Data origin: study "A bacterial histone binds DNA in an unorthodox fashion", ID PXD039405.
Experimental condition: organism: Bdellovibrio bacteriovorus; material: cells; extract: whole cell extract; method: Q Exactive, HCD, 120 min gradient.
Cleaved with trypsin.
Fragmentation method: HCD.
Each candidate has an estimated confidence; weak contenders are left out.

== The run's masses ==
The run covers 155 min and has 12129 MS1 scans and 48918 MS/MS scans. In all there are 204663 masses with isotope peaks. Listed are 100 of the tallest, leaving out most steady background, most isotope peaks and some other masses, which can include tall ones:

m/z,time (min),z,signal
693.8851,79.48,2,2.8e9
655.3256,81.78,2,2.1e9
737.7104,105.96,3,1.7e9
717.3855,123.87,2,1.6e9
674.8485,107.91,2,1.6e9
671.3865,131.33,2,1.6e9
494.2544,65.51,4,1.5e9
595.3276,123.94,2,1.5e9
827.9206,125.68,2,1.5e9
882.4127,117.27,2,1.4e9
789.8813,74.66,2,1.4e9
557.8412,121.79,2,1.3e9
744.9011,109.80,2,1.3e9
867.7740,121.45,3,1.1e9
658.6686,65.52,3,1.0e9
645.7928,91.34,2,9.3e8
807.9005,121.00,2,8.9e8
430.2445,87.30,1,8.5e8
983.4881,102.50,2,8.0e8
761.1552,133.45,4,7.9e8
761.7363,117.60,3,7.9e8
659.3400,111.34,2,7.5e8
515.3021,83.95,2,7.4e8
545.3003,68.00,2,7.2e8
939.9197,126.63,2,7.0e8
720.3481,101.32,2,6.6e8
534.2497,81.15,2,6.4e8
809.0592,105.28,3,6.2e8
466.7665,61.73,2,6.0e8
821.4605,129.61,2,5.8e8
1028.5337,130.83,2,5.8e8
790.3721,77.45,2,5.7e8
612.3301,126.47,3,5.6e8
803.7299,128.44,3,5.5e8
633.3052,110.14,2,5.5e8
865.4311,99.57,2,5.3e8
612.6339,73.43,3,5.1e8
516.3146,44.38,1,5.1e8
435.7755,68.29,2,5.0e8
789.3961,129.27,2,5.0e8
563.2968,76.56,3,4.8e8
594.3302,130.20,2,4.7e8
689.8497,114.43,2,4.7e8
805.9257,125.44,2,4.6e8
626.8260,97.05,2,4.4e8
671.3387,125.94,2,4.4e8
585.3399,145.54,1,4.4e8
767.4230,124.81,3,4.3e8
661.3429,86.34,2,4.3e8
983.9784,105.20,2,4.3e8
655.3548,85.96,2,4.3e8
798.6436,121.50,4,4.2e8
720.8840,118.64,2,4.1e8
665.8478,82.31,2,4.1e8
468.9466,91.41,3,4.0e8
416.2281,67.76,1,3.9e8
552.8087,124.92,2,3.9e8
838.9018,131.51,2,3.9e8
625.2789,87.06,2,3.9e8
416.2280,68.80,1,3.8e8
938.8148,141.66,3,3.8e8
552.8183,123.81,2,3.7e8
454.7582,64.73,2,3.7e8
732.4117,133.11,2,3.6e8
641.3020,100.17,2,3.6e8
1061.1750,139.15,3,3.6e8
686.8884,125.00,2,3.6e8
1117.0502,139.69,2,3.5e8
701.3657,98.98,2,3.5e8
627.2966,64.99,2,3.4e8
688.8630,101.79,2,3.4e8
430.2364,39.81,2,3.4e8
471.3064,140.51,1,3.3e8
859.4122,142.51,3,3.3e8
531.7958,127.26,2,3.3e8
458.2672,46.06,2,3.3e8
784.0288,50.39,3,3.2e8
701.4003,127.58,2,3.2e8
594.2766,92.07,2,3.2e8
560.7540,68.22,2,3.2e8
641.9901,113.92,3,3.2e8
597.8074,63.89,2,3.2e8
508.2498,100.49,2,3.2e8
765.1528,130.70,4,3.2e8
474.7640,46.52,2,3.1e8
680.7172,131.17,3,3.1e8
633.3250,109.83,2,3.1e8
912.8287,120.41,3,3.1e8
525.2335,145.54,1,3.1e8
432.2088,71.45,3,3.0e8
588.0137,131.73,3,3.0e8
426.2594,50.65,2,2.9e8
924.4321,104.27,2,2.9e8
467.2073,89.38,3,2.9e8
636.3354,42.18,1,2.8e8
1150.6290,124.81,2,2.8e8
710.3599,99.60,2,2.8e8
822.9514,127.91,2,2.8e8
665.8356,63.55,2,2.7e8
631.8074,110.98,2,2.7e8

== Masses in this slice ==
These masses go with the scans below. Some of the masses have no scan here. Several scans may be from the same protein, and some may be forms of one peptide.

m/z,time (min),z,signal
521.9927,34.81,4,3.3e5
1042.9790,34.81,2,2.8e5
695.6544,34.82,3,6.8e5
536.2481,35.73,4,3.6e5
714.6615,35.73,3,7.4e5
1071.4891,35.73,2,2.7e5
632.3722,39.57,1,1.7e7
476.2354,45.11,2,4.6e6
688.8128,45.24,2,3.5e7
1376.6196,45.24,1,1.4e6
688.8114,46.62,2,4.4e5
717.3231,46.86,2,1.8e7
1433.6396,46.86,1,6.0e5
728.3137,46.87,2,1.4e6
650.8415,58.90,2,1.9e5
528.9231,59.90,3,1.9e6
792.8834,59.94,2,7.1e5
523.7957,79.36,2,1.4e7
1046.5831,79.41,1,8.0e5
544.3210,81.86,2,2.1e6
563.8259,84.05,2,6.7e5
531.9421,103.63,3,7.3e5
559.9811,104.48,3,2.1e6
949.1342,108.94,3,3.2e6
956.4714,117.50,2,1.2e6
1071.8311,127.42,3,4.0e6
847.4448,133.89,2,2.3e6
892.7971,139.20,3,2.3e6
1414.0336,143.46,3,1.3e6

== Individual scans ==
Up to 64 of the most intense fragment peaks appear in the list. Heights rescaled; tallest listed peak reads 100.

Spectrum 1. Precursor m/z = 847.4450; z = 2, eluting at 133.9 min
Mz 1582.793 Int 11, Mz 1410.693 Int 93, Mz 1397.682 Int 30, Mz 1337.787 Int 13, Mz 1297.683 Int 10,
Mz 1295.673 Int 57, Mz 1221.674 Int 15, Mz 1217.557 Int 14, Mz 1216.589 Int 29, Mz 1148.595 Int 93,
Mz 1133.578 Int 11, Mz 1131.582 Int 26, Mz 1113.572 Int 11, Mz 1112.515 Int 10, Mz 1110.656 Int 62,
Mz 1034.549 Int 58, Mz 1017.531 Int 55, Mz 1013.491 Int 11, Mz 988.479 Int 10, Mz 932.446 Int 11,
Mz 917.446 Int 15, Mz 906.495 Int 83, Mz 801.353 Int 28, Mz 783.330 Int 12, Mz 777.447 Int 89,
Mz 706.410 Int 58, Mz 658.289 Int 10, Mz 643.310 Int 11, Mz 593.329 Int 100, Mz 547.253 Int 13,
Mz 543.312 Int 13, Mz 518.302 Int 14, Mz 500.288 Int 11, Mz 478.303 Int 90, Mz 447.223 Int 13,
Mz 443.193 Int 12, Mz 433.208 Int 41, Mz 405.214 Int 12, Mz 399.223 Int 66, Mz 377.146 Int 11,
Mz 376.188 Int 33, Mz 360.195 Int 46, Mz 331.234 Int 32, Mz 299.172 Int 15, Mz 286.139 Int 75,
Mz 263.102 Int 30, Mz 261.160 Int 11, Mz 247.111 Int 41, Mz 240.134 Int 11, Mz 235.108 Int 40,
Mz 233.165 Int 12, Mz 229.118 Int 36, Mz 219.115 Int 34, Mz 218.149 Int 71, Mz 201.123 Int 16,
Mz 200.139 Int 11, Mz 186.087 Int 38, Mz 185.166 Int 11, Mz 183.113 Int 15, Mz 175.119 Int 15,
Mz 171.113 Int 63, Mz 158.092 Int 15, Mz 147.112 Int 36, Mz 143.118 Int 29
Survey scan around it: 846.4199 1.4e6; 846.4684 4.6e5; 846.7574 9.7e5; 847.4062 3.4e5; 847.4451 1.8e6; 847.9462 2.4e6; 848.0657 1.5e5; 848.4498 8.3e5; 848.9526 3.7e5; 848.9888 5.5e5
Peak assignments: 147.112 y1, 218.149 y2, 331.234 y3, 478.303 y4, 593.329 y5, 706.410 y6, 777.447 y7, 906.495 y8, 1034.549 y9, 1148.595 y10, 1295.673 y11, 1410.693 y12, 171.113 b2, 399.223 b4, 917.446 b8, 988.479 b9, 1216.589 b11, 200.139 y2-H2O, 201.123 y2-NH3, 1017.531 y9-NH3, 1131.582 y10-NH3, 643.310 b6-NH3, 143.118 a2, 229.118 internal ID, 233.165 internal FL-CO, 235.108 internal DF-CO, 261.160 internal FL, 263.102 internal DF, 286.139 internal GID, 376.188 internal IDF, 377.146 internal DFN, 433.208 internal GIDF, 447.223 internal AIDF
Match: IGIDFNQEAIDFLAK (0.99)

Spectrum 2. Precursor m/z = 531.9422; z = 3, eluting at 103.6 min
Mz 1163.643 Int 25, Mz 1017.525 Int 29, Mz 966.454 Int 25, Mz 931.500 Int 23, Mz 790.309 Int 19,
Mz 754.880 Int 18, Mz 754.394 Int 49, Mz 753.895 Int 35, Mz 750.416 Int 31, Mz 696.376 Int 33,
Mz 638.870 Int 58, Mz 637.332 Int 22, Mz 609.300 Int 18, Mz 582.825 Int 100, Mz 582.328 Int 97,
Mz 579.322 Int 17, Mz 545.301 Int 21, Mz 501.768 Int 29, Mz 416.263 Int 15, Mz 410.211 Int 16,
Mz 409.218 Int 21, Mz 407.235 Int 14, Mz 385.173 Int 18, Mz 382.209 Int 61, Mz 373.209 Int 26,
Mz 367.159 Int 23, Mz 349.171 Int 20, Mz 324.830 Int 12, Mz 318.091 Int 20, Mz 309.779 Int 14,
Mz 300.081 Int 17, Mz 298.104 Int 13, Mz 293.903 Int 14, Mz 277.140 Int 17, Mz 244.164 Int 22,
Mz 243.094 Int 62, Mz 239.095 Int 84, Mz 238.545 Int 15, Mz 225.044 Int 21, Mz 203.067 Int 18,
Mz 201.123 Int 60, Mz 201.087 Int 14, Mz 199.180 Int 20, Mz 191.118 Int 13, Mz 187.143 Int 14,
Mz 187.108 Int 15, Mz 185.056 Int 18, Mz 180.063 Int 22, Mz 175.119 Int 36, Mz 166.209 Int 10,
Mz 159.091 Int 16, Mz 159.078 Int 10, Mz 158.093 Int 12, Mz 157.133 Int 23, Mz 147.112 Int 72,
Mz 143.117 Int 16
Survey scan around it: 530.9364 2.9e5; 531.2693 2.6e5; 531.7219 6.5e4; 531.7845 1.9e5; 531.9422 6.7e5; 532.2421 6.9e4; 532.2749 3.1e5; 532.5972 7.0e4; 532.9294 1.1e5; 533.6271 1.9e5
Peak assignments: 147.112 y1, 349.171 y3, 1163.643 y10, 582.328 y10++, 638.870 y11++, 696.376 y12++, 753.895 y13++, 203.067 b2, 318.091 b3, 185.056 b2-H2O, 300.081 b3-H2O, 582.825 y10++ M+1, 754.394 y13++ M+1
Match: SN(deam)DITALRPYLSDK (0.85)

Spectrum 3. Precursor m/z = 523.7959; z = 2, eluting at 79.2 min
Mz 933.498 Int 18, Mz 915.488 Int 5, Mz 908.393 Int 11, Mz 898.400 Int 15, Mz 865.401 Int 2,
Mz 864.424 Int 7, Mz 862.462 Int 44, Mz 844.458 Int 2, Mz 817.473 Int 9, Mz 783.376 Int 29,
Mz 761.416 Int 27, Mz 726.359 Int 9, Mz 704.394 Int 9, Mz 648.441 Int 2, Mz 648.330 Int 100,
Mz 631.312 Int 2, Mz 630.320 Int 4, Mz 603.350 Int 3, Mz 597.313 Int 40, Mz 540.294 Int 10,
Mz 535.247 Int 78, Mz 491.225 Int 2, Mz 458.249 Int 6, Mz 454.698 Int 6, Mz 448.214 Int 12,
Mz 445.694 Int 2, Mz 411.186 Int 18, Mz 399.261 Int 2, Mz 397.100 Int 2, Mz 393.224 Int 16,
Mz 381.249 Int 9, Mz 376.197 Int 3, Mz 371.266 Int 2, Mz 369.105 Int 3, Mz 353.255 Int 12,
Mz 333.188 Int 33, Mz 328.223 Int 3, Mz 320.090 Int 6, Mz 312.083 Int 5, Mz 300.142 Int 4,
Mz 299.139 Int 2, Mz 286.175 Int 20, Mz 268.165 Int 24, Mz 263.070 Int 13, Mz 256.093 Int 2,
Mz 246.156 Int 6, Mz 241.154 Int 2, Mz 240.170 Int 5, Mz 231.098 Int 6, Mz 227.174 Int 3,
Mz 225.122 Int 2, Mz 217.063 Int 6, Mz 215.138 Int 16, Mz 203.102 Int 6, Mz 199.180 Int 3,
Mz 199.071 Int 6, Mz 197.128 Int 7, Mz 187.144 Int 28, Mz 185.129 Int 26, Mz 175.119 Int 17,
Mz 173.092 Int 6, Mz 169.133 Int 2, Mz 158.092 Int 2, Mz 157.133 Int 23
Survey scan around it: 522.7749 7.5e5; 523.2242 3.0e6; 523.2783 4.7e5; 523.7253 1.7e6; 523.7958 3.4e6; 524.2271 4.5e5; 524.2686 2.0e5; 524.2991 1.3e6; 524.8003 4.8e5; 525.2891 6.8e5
Peak assignments: 175.119 y1, 333.188 y3, 448.214 y4, 535.247 y5, 648.330 y6, 761.416 y7, 862.462 y8, 933.498 y9, 185.129 b2, 286.175 b3, 399.261 b4, 158.092 y1-NH3, 630.320 y6-H2O, 844.458 y8-H2O, 915.488 y9-H2O, 458.249 y9-H2O++, 268.165 b3-H2O, 381.249 b4-H2O, 157.133 a2, 371.266 a4, 173.092 internal AT, 187.144 internal TL-CO, 197.128 internal TL-H2O, 199.180 internal LL-CO, 215.138 internal TL, 227.174 internal LL, 328.223 internal TLL
Match: LATLLSDASR (0.99)
Probable co-eluting peptide: M(ox)DGEGFFAR (2+), giving 246.156 y2, 263.070 b2, 320.090 b3, 393.224 y3, 540.294 y4, 597.313 y5, 726.359 y6, 783.376 y7, 898.400 y8

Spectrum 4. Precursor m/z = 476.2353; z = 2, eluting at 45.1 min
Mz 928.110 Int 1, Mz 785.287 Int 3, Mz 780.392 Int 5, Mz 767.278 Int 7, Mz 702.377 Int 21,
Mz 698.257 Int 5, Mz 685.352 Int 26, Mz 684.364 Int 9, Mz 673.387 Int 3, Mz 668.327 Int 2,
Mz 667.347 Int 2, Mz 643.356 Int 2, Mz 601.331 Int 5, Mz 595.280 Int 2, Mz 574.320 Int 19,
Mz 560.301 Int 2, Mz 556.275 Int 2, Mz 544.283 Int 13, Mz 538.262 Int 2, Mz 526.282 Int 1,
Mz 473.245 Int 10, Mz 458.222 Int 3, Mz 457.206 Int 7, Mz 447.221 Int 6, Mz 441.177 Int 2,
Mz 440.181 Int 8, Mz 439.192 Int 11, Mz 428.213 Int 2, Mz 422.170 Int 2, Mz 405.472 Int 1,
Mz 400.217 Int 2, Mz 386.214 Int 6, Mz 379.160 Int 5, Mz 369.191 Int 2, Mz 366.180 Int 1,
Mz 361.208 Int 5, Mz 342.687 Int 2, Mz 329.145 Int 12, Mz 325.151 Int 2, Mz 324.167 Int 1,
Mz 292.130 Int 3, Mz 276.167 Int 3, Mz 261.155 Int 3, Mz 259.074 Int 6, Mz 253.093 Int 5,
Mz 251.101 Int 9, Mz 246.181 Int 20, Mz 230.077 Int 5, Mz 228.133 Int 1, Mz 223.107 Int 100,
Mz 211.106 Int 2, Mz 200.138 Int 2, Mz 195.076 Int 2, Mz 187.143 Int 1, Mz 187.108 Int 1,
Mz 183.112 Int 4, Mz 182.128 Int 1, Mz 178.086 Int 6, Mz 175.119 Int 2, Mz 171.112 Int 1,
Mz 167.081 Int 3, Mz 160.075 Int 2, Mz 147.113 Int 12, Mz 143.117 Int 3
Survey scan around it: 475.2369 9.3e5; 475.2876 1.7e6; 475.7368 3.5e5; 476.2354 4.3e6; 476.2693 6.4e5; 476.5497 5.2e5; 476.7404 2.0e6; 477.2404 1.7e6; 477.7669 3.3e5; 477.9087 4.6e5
Peak assignments: none
Match: unassigned

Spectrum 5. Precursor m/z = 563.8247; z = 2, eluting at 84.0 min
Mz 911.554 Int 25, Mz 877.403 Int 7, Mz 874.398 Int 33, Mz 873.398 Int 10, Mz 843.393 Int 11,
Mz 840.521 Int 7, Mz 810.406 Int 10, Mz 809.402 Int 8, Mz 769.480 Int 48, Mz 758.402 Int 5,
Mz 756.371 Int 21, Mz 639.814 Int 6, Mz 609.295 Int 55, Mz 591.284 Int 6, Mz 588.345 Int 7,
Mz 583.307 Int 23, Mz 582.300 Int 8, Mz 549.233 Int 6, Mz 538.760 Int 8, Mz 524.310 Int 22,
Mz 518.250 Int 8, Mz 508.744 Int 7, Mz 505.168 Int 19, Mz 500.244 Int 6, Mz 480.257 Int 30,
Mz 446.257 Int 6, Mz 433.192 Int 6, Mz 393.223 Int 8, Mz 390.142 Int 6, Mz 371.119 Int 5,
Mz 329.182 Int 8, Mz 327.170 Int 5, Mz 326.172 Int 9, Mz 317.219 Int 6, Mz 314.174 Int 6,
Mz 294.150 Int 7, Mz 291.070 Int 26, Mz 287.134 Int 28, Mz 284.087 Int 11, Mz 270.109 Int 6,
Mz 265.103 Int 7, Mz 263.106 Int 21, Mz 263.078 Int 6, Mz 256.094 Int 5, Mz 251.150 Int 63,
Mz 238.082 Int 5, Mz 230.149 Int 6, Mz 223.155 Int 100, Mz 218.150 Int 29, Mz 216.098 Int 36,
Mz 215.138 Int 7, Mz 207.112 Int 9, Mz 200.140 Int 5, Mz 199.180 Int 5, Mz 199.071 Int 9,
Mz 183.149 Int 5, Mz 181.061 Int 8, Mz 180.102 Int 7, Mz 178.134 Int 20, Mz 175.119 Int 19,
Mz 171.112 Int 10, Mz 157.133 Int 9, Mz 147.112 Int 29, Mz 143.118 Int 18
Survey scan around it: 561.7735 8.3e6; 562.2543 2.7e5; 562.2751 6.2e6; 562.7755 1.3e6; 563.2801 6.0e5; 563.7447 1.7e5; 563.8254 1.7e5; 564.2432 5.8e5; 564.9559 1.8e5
Peak assignments: 147.112 y1, 317.219 y3, 446.257 y4, 769.480 y7, 840.521 y8, 911.554 y9, 216.098 b2, 287.134 b3, 199.071 b2-NH3, 270.109 b3-NH3, 524.310 internal PLLEA
Match: SQAAPLLEAVK (0.95)

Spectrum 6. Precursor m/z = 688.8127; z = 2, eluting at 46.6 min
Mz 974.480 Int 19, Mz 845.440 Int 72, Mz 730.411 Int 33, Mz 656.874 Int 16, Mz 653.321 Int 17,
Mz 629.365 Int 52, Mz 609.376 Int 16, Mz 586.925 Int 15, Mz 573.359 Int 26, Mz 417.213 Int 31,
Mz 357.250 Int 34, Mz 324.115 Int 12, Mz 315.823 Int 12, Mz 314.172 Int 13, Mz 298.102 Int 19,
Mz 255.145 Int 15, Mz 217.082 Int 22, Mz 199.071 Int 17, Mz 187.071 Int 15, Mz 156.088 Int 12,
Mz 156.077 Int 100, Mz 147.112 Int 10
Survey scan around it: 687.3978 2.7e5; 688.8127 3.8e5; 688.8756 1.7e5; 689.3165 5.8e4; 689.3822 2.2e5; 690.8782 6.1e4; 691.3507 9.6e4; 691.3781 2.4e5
Peak assignments: 147.112 y1, 357.250 y3, 629.365 y6, 730.411 y7, 845.440 y8, 974.480 y9, 187.071 b2, 298.102 b3-H2O, 199.071 internal ES-H2O, 217.082 internal ES
Match: EGESEDTGNTPIK (0.99)

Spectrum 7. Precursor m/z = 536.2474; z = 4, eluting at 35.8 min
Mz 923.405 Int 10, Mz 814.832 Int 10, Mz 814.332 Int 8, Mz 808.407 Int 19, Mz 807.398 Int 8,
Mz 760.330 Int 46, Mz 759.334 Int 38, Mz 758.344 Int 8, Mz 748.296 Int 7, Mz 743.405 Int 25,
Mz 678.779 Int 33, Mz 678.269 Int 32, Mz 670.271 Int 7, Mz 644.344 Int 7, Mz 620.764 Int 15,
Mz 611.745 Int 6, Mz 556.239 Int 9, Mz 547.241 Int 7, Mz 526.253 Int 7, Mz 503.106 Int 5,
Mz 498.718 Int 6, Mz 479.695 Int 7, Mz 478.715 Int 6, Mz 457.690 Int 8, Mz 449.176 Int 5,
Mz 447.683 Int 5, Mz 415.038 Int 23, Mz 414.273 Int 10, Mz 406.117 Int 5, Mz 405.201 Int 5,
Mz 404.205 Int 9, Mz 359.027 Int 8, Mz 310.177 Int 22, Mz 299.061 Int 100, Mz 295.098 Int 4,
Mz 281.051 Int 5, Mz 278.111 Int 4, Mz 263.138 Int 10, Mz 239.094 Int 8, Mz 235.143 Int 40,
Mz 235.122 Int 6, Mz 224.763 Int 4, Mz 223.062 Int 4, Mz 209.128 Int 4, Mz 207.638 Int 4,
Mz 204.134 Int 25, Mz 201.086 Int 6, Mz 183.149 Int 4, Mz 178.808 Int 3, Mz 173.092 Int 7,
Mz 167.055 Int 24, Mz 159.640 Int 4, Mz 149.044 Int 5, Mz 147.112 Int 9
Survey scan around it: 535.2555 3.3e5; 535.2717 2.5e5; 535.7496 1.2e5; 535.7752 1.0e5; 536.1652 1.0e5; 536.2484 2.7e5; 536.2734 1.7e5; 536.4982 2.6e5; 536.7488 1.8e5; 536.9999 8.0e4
Peak assignments: 204.134 y2, 414.273 y4, 207.638 y4++, 201.086 b2, 556.239 b10++, 620.764 b11++, 678.269 b12++, 814.332 b15++, 547.241 b10-H2O++, 748.296 b14-H2O++, 173.092 a2, 814.832 b15++ M+1
Match: AEQSHREGESEDTGNTPIKG (0.90)

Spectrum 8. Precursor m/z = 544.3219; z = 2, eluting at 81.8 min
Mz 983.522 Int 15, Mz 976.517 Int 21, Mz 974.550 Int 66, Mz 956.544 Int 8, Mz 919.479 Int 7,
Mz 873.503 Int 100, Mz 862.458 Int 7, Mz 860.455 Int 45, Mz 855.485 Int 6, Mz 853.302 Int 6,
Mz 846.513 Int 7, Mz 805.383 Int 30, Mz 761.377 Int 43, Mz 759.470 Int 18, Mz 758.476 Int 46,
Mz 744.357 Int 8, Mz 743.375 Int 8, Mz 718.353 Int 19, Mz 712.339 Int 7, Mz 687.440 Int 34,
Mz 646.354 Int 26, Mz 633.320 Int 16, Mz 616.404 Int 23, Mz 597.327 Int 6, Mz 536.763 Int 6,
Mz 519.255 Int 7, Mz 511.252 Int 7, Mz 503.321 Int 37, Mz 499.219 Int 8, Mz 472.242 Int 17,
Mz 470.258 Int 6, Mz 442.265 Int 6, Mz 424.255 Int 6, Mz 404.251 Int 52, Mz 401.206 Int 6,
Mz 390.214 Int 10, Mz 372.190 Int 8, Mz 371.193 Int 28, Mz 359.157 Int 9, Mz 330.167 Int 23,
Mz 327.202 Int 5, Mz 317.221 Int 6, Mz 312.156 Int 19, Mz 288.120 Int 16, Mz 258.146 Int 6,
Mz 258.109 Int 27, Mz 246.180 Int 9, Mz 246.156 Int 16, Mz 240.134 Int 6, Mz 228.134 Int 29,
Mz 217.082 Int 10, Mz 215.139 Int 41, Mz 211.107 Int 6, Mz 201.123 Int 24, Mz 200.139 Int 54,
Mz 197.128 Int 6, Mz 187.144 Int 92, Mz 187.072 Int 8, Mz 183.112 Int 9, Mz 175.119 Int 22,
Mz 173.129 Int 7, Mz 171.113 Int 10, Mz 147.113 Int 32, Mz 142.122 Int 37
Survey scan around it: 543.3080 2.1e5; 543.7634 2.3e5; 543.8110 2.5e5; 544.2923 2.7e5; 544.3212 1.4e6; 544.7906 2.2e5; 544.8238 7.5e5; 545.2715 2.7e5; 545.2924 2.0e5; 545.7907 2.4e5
Peak assignments: 147.113 y1, 246.180 y2, 317.221 y3, 404.251 y4, 503.321 y5, 616.404 y6, 687.440 y7, 758.476 y8, 873.503 y9, 974.550 y10, 215.139 b2, 330.167 b3, 401.206 b4, 472.242 b5, 855.485 y9-H2O, 956.544 y10-H2O, 197.128 b2-H2O, 312.156 b3-H2O, 187.144 a2, 171.113 internal AV, 187.072 internal DA, 217.082 internal TD, 240.134 internal VSA-H2O, 258.109 internal DAA, 258.146 internal VSA, 288.120 internal TDA, 359.157 internal TDAA, 371.193 internal DAAL
Match: ITDAALVSAVK (0.99)

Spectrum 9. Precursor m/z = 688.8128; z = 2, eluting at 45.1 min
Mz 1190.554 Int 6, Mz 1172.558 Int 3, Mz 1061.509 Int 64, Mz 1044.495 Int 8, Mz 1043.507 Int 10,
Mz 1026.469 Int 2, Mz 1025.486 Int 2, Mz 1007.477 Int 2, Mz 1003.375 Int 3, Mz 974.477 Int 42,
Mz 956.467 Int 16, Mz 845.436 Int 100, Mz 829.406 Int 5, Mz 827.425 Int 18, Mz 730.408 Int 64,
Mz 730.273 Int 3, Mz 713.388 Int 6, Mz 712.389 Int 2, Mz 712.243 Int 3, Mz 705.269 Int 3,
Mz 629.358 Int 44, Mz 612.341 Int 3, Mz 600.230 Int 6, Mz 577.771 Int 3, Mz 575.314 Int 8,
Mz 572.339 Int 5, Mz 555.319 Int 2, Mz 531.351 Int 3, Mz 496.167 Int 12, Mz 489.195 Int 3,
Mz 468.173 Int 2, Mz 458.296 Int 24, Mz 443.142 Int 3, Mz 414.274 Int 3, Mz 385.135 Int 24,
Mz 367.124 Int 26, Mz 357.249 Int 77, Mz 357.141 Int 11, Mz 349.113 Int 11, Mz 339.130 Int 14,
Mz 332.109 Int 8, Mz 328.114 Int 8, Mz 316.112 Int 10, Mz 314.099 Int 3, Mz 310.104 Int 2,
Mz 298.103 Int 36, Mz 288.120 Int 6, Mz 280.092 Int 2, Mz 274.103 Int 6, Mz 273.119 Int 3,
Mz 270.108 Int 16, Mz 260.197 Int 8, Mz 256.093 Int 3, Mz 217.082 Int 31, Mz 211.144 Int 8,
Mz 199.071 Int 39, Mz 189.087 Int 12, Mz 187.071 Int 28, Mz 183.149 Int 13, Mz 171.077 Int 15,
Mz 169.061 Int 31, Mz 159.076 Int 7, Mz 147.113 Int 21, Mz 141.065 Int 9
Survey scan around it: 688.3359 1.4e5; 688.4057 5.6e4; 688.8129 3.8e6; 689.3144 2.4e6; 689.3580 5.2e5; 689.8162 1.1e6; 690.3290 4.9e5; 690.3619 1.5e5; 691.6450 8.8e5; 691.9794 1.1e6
Same precursor as scan 6. The peaks in common include that scan's b2, y1, y3, y6, y7, y8 and y9.
Peak assignments: 147.113 y1, 260.197 y2, 357.249 y3, 458.296 y4, 572.339 y5, 629.358 y6, 730.408 y7, 845.436 y8, 974.477 y9, 1061.509 y10, 1190.554 y11, 187.071 b2, 316.112 b3, 713.388 y7-NH3, 827.425 y8-H2O, 956.467 y9-H2O, 1043.507 y10-H2O, 169.061 b2-H2O, 298.103 b3-H2O, 385.135 b4-H2O, 159.076 a2, 288.120 a3, 183.149 internal PI-CO, 189.087 internal ES-CO, 199.071 internal ES-H2O, 211.144 internal PI, 217.082 internal ES, 256.093 internal GES-H2O, 273.119 internal TGN, 274.103 internal GES, 314.099 internal SED-H2O, 332.109 internal SED
Match: EGESEDTGNTPIK (0.99)

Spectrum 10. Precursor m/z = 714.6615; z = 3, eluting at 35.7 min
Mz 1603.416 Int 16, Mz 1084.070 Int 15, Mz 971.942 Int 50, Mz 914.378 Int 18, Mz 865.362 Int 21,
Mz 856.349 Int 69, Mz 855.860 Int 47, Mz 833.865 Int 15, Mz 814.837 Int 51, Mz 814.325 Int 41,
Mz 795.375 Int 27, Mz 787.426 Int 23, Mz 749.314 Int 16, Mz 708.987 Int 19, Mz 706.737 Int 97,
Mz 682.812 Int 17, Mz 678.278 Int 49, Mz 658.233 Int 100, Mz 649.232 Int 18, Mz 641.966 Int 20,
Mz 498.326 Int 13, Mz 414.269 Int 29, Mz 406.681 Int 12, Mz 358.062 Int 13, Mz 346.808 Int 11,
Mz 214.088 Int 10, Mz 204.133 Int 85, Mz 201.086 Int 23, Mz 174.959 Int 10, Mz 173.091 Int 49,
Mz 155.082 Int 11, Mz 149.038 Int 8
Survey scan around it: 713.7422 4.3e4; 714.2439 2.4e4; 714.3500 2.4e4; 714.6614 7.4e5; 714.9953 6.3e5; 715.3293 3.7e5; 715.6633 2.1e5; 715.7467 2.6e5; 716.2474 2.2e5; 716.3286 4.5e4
Same neutral mass as scan 7, in a different charge state and at about the same time. Shared peaks include scan 7's b2, b12++, b15++, y2 and y4.
Peak assignments: 204.133 y2, 414.269 y4, 787.426 y8, 795.375 y15++, 201.086 b2, 678.278 b12++, 814.325 b15++, 173.091 a2, 708.987 precursor-NH3+++
Match: AEQSHREGESEDTGNTPIKG (0.90)

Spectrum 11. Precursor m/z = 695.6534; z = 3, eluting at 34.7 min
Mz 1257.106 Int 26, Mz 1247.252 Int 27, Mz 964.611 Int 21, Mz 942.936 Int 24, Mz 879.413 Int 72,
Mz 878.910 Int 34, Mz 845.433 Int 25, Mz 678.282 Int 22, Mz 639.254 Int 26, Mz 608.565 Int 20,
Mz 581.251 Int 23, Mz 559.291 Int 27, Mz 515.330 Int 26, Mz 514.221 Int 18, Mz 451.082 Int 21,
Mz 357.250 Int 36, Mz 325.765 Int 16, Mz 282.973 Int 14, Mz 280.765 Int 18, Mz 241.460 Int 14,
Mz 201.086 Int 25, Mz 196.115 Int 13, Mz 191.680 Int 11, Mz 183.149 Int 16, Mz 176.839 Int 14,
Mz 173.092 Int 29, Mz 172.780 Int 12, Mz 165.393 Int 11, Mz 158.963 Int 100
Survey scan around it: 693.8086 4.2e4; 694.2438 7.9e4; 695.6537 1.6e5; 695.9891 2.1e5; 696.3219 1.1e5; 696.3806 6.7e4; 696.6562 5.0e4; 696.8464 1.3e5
Compared with scan 7, this peptide measures about 57.02 Da lighter. The peaks in common include that scan's b2 and b12++. Shifted by that mass: scan 7's y4 to 357.250 (y3 here).
Peak assignments: 357.250 y3, 845.433 y8, 878.910 y16++, 942.936 y17++, 201.086 b2, 678.282 b12++, 173.092 a2
Match: AEQSHREGESEDTGNTPIK (0.90)

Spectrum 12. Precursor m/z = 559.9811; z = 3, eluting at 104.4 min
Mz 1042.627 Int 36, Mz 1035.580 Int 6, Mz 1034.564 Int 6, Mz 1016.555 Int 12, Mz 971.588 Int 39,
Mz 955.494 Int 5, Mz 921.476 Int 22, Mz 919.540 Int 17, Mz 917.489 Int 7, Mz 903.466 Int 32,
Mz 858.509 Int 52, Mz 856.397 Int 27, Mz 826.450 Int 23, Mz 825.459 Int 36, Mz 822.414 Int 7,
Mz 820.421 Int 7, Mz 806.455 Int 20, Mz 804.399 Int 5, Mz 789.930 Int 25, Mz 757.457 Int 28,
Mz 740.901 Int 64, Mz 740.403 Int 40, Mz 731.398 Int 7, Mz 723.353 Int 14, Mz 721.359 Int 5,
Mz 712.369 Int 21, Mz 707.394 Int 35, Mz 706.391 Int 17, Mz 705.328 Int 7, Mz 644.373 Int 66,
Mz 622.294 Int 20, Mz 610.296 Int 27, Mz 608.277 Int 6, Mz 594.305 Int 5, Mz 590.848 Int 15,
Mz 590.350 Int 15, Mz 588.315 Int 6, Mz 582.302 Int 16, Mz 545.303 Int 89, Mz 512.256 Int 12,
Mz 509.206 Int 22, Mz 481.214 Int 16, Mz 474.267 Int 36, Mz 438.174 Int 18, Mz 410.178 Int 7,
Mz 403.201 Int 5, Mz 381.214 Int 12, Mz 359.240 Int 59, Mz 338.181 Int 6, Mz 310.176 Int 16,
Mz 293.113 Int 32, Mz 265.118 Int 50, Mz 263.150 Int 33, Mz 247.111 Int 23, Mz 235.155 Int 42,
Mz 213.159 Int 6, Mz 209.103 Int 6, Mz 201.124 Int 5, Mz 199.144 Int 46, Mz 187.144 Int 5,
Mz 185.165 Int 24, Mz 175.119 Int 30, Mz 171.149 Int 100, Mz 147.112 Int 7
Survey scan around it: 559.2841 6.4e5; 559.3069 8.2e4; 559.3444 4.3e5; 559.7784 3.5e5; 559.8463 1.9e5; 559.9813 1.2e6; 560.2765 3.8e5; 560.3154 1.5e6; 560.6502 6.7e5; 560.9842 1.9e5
Peak assignments: 175.119 y1, 359.240 y3, 474.267 y4, 545.303 y5, 644.373 y6, 757.457 y7, 858.509 y8, 971.588 y9, 1042.627 y10, 590.350 y11++, 740.403 y14++, 789.930 y15++, 199.144 b2, 921.476 b9, 1034.564 b10, 731.398 y14-H2O++, 903.466 b9-H2O, 1016.555 b10-H2O, 171.149 a2, 185.165 internal IV-CO, 209.103 internal HA, 213.159 internal IV, 438.174 internal GQDH, 590.848 y11++ M+1, 740.901 y14++ M+1
Match: VVGQDHALTIVADAIR (0.99)

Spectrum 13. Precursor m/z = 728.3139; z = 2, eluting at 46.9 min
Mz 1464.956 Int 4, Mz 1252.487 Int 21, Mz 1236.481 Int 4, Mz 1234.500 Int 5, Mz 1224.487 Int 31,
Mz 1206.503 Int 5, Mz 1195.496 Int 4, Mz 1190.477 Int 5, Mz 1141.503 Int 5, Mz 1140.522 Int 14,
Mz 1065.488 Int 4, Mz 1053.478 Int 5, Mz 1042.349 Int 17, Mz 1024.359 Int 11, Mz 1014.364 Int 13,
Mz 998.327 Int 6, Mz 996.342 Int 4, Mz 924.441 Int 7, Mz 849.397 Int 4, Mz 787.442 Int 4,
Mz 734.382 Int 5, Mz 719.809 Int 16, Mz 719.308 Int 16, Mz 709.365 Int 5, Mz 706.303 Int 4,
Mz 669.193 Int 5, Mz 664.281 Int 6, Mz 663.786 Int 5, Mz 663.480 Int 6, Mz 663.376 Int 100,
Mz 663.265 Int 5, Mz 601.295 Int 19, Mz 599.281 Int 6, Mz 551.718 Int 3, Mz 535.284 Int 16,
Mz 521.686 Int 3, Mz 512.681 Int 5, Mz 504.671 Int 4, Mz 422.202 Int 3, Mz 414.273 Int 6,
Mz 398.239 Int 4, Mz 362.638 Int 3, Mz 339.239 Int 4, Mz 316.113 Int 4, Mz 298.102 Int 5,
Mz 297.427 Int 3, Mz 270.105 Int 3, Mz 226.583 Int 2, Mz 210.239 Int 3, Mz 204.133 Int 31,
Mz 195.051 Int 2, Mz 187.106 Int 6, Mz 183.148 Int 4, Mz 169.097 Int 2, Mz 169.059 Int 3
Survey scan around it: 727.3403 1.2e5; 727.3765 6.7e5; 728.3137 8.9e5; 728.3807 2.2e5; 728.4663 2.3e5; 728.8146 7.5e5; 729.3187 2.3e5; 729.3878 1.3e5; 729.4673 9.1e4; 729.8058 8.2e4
Relative to scan 9, the neutral mass is about 79.00 Da heavier. The peaks in common include that scan's b3. Moved by the same mass: that scan's y8 to 924.441 (y9 here), y9 to 1053.478 (y10 here), y10 to 1140.522 (y11 here).
Peak assignments: 204.133 y2, 414.273 y4, 787.442 y8, 924.441 y9, 1053.478 y10, 1140.522 y11, 663.786 y13++, 316.113 b3, 669.193 b6, 1042.349 b10, 1252.487 b12, 187.106 y2-NH3, 169.059 b2-H2O, 298.102 b3-H2O, 1024.359 b10-H2O, 1234.500 b12-H2O, 1014.364 a10, 1224.487 a12, 719.308 precursor-H2O++, 719.809 precursor-NH3++, 339.239 internal PIK
Match: EGESEDTGNTPIKG and a sodium ion in place of a proton (+21.982 Da), position not fixed by the fragments (0.90)

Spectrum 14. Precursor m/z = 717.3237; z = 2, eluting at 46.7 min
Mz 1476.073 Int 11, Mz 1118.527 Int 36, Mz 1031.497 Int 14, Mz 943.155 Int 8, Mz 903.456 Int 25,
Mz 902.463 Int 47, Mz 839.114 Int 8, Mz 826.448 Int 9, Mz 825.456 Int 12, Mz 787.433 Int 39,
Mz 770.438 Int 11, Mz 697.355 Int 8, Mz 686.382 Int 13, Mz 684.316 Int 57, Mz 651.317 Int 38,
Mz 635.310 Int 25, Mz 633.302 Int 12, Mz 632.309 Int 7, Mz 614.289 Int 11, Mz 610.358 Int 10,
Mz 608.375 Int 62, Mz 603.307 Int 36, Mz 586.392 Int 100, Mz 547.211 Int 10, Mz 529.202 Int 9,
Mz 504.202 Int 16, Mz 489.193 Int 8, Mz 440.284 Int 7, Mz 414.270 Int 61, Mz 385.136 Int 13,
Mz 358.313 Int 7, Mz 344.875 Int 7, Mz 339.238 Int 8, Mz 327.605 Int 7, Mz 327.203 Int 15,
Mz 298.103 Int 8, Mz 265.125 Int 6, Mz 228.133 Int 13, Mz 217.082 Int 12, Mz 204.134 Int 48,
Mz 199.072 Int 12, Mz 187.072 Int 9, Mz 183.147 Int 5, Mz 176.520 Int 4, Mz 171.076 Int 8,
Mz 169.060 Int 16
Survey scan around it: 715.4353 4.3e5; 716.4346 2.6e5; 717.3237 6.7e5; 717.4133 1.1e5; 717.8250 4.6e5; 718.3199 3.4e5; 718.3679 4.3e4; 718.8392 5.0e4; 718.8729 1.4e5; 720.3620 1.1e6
Against scan 13, this peptide measures about 21.98 Da lighter. The peaks in common include scan 13's y2, y4 and y8. Moved by the same mass: scan 13's y9 to 902.463, y10 to 1031.497, y11 to 1118.527.
Peak assignments: 204.134 y2, 414.270 y4, 686.382 y7, 787.433 y8, 902.463 y9, 1031.497 y10, 1118.527 y11, 187.072 b2, 169.060 b2-H2O, 298.103 b3-H2O, 385.136 b4-H2O, 339.238 internal PIK, 440.284 internal TPIK
Match: EGESEDTGNTPIKG (0.99)

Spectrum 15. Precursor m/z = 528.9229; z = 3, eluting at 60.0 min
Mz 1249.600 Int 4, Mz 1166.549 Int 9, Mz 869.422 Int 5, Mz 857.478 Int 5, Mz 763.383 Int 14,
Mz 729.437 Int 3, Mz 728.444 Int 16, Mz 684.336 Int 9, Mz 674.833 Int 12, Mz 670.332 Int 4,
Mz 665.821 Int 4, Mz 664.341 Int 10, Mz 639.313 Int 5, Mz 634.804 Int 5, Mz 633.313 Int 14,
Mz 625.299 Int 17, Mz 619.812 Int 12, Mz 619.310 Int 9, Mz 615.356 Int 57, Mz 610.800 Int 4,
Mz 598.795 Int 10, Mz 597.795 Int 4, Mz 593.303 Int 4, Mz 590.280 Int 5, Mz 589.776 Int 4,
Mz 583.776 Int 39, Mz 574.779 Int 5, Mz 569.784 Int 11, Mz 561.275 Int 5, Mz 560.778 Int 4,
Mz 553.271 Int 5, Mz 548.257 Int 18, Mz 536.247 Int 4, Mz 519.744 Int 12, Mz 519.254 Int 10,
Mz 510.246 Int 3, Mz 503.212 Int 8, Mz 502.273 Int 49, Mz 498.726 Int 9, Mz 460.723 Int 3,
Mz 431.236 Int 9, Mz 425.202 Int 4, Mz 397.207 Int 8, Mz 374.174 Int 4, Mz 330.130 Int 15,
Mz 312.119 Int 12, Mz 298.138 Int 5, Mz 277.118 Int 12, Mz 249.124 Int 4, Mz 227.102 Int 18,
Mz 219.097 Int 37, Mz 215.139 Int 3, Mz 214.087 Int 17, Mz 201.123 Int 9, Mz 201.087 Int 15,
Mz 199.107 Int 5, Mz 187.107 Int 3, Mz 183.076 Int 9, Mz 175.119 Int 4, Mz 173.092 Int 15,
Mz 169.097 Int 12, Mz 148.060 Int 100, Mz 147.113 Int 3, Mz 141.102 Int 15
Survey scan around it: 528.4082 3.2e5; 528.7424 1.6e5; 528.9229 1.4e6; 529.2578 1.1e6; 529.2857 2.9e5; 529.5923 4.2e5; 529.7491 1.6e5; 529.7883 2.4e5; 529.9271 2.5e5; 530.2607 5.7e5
Peak assignments: 148.060 y1, 219.097 y2, 548.257 y5, 169.097 b2, 298.138 b3, 536.247 b5, 664.341 b6, 519.254 b9++, 1166.549 b10, 583.776 b10++, 633.313 b11++, 201.087 y2-H2O, 510.246 b9-H2O++, 574.779 b10-H2O++, 674.833 b12-H2O++, 141.102 a2, 173.092 internal TA, 199.107 internal PE-CO, 201.123 internal VT, 227.102 internal PE, 249.124 internal EF-CO, 277.118 internal EF, 374.174 internal PEF, 503.212 internal PEFE, 593.303 internal PETHK
Match: APETHKPEFEVTAE (0.99)
Probable co-eluting peptide: EAEIIAQAGR (2+), giving 175.119 y1, 330.130 b3, 431.236 y4, 502.273 y5, 615.356 y6, 728.444 y7, 857.478 y8

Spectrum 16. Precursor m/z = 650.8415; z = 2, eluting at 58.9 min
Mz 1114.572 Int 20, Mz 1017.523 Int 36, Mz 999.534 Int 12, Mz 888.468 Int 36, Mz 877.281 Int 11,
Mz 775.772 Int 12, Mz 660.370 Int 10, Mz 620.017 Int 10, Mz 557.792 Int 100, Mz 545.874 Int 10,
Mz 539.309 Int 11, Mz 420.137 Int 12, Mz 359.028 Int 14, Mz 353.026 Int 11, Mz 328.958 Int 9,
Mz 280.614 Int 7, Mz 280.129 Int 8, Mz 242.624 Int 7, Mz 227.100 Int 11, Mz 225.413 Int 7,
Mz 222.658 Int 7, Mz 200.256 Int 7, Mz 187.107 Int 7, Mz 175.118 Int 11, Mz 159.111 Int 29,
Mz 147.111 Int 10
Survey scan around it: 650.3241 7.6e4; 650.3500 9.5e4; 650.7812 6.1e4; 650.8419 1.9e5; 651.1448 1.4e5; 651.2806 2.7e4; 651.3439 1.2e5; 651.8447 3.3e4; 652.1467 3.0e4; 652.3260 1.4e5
Peak assignments: 175.118 y1, 660.370 y5, 888.468 y7, 1017.523 y8, 1114.572 y9, 557.792 y9++, 187.107 b2, 159.111 a2, 227.100 internal PE
Match: SVPEEVDKIER (0.99)

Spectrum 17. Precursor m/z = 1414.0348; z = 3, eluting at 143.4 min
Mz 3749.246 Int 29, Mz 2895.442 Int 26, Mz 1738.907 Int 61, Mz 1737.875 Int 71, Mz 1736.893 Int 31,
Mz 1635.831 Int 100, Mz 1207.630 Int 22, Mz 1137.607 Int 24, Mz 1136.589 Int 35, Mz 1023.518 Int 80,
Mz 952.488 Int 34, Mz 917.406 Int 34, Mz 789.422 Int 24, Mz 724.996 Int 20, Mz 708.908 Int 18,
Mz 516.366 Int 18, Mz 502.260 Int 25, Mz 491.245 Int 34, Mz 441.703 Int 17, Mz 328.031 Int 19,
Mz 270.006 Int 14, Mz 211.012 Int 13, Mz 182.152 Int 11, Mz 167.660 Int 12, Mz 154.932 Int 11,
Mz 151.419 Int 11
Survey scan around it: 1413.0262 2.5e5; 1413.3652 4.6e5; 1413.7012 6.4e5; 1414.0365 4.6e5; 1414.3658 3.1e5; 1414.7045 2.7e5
Peak assignments: none
Match: no peptide assigned

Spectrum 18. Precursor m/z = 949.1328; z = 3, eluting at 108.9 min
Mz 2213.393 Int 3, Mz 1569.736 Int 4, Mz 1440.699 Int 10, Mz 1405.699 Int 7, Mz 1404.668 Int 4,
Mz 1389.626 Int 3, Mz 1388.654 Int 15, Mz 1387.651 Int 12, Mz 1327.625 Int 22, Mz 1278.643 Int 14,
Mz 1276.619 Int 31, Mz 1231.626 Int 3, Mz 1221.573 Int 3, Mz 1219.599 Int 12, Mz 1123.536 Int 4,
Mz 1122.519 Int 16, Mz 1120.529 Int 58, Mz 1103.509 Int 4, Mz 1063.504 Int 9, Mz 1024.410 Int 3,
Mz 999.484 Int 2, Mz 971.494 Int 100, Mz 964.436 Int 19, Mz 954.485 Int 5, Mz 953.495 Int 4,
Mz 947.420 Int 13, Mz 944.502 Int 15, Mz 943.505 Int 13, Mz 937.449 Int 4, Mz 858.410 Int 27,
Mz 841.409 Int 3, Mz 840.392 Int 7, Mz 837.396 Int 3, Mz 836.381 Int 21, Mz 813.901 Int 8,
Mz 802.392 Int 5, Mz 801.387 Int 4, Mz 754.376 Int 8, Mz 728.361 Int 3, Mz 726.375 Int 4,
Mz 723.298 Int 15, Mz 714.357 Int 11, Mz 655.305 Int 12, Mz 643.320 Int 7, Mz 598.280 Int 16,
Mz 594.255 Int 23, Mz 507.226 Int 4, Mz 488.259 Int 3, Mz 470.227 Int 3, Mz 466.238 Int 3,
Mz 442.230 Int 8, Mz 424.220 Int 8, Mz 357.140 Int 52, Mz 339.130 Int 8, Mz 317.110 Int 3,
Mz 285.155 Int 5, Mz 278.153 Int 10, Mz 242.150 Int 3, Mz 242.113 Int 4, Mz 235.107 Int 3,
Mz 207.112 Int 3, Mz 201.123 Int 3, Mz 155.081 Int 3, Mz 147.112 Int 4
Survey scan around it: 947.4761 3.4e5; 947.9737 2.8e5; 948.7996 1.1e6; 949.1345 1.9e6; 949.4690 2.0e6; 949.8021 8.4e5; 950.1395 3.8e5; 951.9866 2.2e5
Peak assignments: 147.112 y1, 278.153 y2, 507.226 y4, 594.255 y5, 723.298 y6, 836.381 y7, 964.436 y8, 1063.504 y9, 1120.529 y10, 1219.599 y11, 1276.619 y12, 1404.668 y13, 937.449 y18++, 235.107 b2, 643.320 b6, 714.357 b7, 801.387 b8, 858.410 b9, 971.494 b10, 1327.625 b14, 1440.699 b15, 947.420 y8-NH3, 1103.509 y10-NH3, 1387.651 y13-NH3, 840.392 b9-H2O, 655.305 b14-H2O++, 207.112 a2, 943.505 a10, 155.081 internal PG, 242.113 internal PGS, 242.150 internal IQ, 285.155 internal QGV, 317.110 internal SND, 357.140 internal PGSD, 470.227 internal PGSDI, 598.280 internal PGSDIQ, 802.392 b8 M+1, 944.502 a10 M+1, 1388.654 y13-NH3 M+1
Match: SFVATHASGIPGSDIQGVGVQLESNDMK as its M+1 isotope (0.99)

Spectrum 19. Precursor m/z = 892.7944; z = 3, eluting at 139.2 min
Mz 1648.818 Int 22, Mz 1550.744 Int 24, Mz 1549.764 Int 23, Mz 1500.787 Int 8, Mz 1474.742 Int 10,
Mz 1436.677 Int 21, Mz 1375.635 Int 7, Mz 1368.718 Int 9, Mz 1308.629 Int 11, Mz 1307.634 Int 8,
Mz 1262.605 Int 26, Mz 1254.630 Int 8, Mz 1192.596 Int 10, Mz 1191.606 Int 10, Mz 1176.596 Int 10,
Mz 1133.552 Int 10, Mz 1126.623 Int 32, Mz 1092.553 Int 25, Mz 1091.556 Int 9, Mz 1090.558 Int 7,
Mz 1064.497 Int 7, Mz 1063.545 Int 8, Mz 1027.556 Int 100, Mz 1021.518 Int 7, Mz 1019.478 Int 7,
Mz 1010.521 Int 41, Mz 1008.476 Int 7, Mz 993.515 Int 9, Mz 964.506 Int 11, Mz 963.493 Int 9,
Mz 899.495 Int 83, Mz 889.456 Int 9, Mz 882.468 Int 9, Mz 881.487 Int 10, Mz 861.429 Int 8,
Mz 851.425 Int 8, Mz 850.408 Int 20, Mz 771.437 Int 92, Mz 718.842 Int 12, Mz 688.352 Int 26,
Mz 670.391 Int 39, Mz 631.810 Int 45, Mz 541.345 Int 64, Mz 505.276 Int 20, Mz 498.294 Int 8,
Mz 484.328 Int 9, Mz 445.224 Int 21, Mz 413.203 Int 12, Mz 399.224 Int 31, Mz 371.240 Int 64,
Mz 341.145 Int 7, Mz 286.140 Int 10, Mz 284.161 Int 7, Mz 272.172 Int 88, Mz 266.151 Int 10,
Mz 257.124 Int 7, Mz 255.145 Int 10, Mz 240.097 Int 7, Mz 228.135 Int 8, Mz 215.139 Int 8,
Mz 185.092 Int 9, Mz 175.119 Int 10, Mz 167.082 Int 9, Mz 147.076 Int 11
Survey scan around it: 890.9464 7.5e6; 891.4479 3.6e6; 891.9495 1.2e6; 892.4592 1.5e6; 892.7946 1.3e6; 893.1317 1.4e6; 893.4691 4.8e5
Peak assignments: 175.119 y1, 272.172 y2, 371.240 y3, 484.328 y4, 541.345 y5, 670.391 y6, 771.437 y7, 899.495 y8, 1027.556 y9, 1126.623 y10, 1176.596 b11, 1307.634 b12, 1436.677 b13, 718.842 b13++, 1549.764 b14, 1648.818 b15, 255.145 y2-NH3, 881.487 y8-H2O, 882.468 y8-NH3, 1010.521 y9-NH3, 505.276 y9-H2O++, 341.145 b4-H2O, 147.076 a2, 167.082 internal SP-H2O, 185.092 internal SP, 228.135 internal VQ, 257.124 internal QQ, 266.151 internal PSV-H2O, 284.161 internal PSV, 399.224 internal EGIV, 413.203 internal PSVE, 1308.629 b12 M+1
Match: SSPSVEPEHLLMELVQQTEGIVPR as its M+1 isotope (0.99)

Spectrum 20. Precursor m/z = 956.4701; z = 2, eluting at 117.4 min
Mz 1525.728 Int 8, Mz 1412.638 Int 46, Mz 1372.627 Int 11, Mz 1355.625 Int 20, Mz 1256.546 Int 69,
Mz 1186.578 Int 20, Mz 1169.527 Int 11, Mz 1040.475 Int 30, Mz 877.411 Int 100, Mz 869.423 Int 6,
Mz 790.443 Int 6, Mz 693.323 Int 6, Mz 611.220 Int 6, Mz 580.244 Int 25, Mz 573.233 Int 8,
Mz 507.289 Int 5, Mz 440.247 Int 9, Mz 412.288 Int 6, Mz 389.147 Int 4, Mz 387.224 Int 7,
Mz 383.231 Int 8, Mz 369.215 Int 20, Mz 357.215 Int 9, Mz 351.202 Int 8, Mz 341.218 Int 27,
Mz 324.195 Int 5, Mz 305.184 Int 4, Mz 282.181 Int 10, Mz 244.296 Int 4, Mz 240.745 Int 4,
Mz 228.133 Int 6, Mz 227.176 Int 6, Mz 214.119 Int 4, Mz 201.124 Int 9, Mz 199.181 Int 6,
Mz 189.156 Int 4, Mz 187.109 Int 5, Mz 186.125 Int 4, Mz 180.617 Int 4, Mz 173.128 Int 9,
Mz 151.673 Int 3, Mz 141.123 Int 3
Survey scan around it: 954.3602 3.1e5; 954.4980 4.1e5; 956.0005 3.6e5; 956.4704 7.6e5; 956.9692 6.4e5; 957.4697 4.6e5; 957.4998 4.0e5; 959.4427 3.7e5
Peak assignments: 305.184 y3, 580.244 y5, 693.323 y6, 877.411 y8, 1040.475 y9, 1169.527 y10, 1256.546 y11, 1355.625 y12, 1412.638 y13, 1525.728 y14, 187.109 b2, 387.224 b4, 201.124 y2-NH3, 282.181 b3-H2O, 369.215 b4-H2O, 357.215 internal SLGV, 389.147 internal LC(cam)D, 573.233 internal PSLC(cam)D
Match: VSISLGVSEYPSLC(cam)DSAK (0.99)

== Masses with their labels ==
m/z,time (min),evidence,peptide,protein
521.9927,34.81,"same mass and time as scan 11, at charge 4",AEQSHREGESEDTGNTPIK,Uncharacterized protein (Q6MJ68)
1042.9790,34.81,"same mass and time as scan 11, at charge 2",AEQSHREGESEDTGNTPIK,Uncharacterized protein (Q6MJ68)
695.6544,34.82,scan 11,AEQSHREGESEDTGNTPIK,Uncharacterized protein (Q6MJ68)
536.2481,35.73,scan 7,AEQSHREGESEDTGNTPIKG,Uncharacterized protein (Q6MJ68)
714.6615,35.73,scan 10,AEQSHREGESEDTGNTPIKG,Uncharacterized protein (Q6MJ68)
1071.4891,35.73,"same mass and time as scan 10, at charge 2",AEQSHREGESEDTGNTPIKG,Uncharacterized protein (Q6MJ68)
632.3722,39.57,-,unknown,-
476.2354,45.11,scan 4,unknown,-
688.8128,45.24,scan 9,EGESEDTGNTPIK,Uncharacterized protein (Q6MJ68)
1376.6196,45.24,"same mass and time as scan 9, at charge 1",EGESEDTGNTPIK,Uncharacterized protein (Q6MJ68)
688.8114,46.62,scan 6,EGESEDTGNTPIK,Uncharacterized protein (Q6MJ68)
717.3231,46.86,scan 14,EGESEDTGNTPIKG,Uncharacterized protein (Q6MJ68)
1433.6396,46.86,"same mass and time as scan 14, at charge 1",EGESEDTGNTPIKG,Uncharacterized protein (Q6MJ68)
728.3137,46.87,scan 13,"EGESEDTGNTPIKG plus a sodium ion in place of a proton (+21.982 Da), site not determined",Uncharacterized protein (Q6MJ68)
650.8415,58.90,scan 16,SVPEEVDKIER,clpB
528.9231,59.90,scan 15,APETHKPEFEVTAE,diguanylate cyclase (Q6MIM9)
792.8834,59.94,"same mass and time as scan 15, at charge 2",APETHKPEFEVTAE,diguanylate cyclase (Q6MIM9)
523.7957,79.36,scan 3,LATLLSDASR,ybjP
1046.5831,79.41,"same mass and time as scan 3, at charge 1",LATLLSDASR,ybjP
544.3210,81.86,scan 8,ITDAALVSAVK,clpB
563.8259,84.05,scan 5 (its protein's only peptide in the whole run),SQAAPLLEAVK,Protease (Q6MJS6) (rests on one peptide)
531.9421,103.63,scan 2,SN(deam)DITALRPYLSDK,ybjP
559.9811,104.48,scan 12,VVGQDHALTIVADAIR,clpB
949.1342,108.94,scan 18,SFVATHASGIPGSDIQGVGVQLESNDMK as its M+1 isotope,diguanylate cyclase (Q6MIM9)
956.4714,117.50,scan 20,VSISLGVSEYPSLC(cam)DSAK,diguanylate cyclase (Q6MIM9)
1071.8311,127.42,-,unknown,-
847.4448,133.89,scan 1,IGIDFNQEAIDFLAK,clpB
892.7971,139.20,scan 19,SSPSVEPEHLLMELVQQTEGIVPR as its M+1 isotope,clpB
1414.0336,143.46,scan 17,unknown,-

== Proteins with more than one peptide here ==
- Scans 1, 8, 12, 16 and 19: 5 peptides of Chaperone protein ClpB (clpB, Q6MIV0). These scans cover residues 20-43, 361-371, 403-413, 572-587 and 791-805 of its 855 residues.
- Scans 2 and 3: 2 peptides of Uncharacterized lipoprotein YbjP (ybjP, P75818, Escherichia coli). These scans cover residues 57-80 of its 171 residues.
- Scans 6, 7, 9, 10, 11, 13 and 14: 4 peptides of Uncharacterized protein (Bd2915, Q6MJ68). These scans cover residues 41-60 of its 60 residues.
- Scans 15, 18 and 20: 3 peptides of diguanylate cyclase (Bd3125, Q6MIM9). These scans cover residues 214-241, 440-457 and 483-496 of its 496 residues.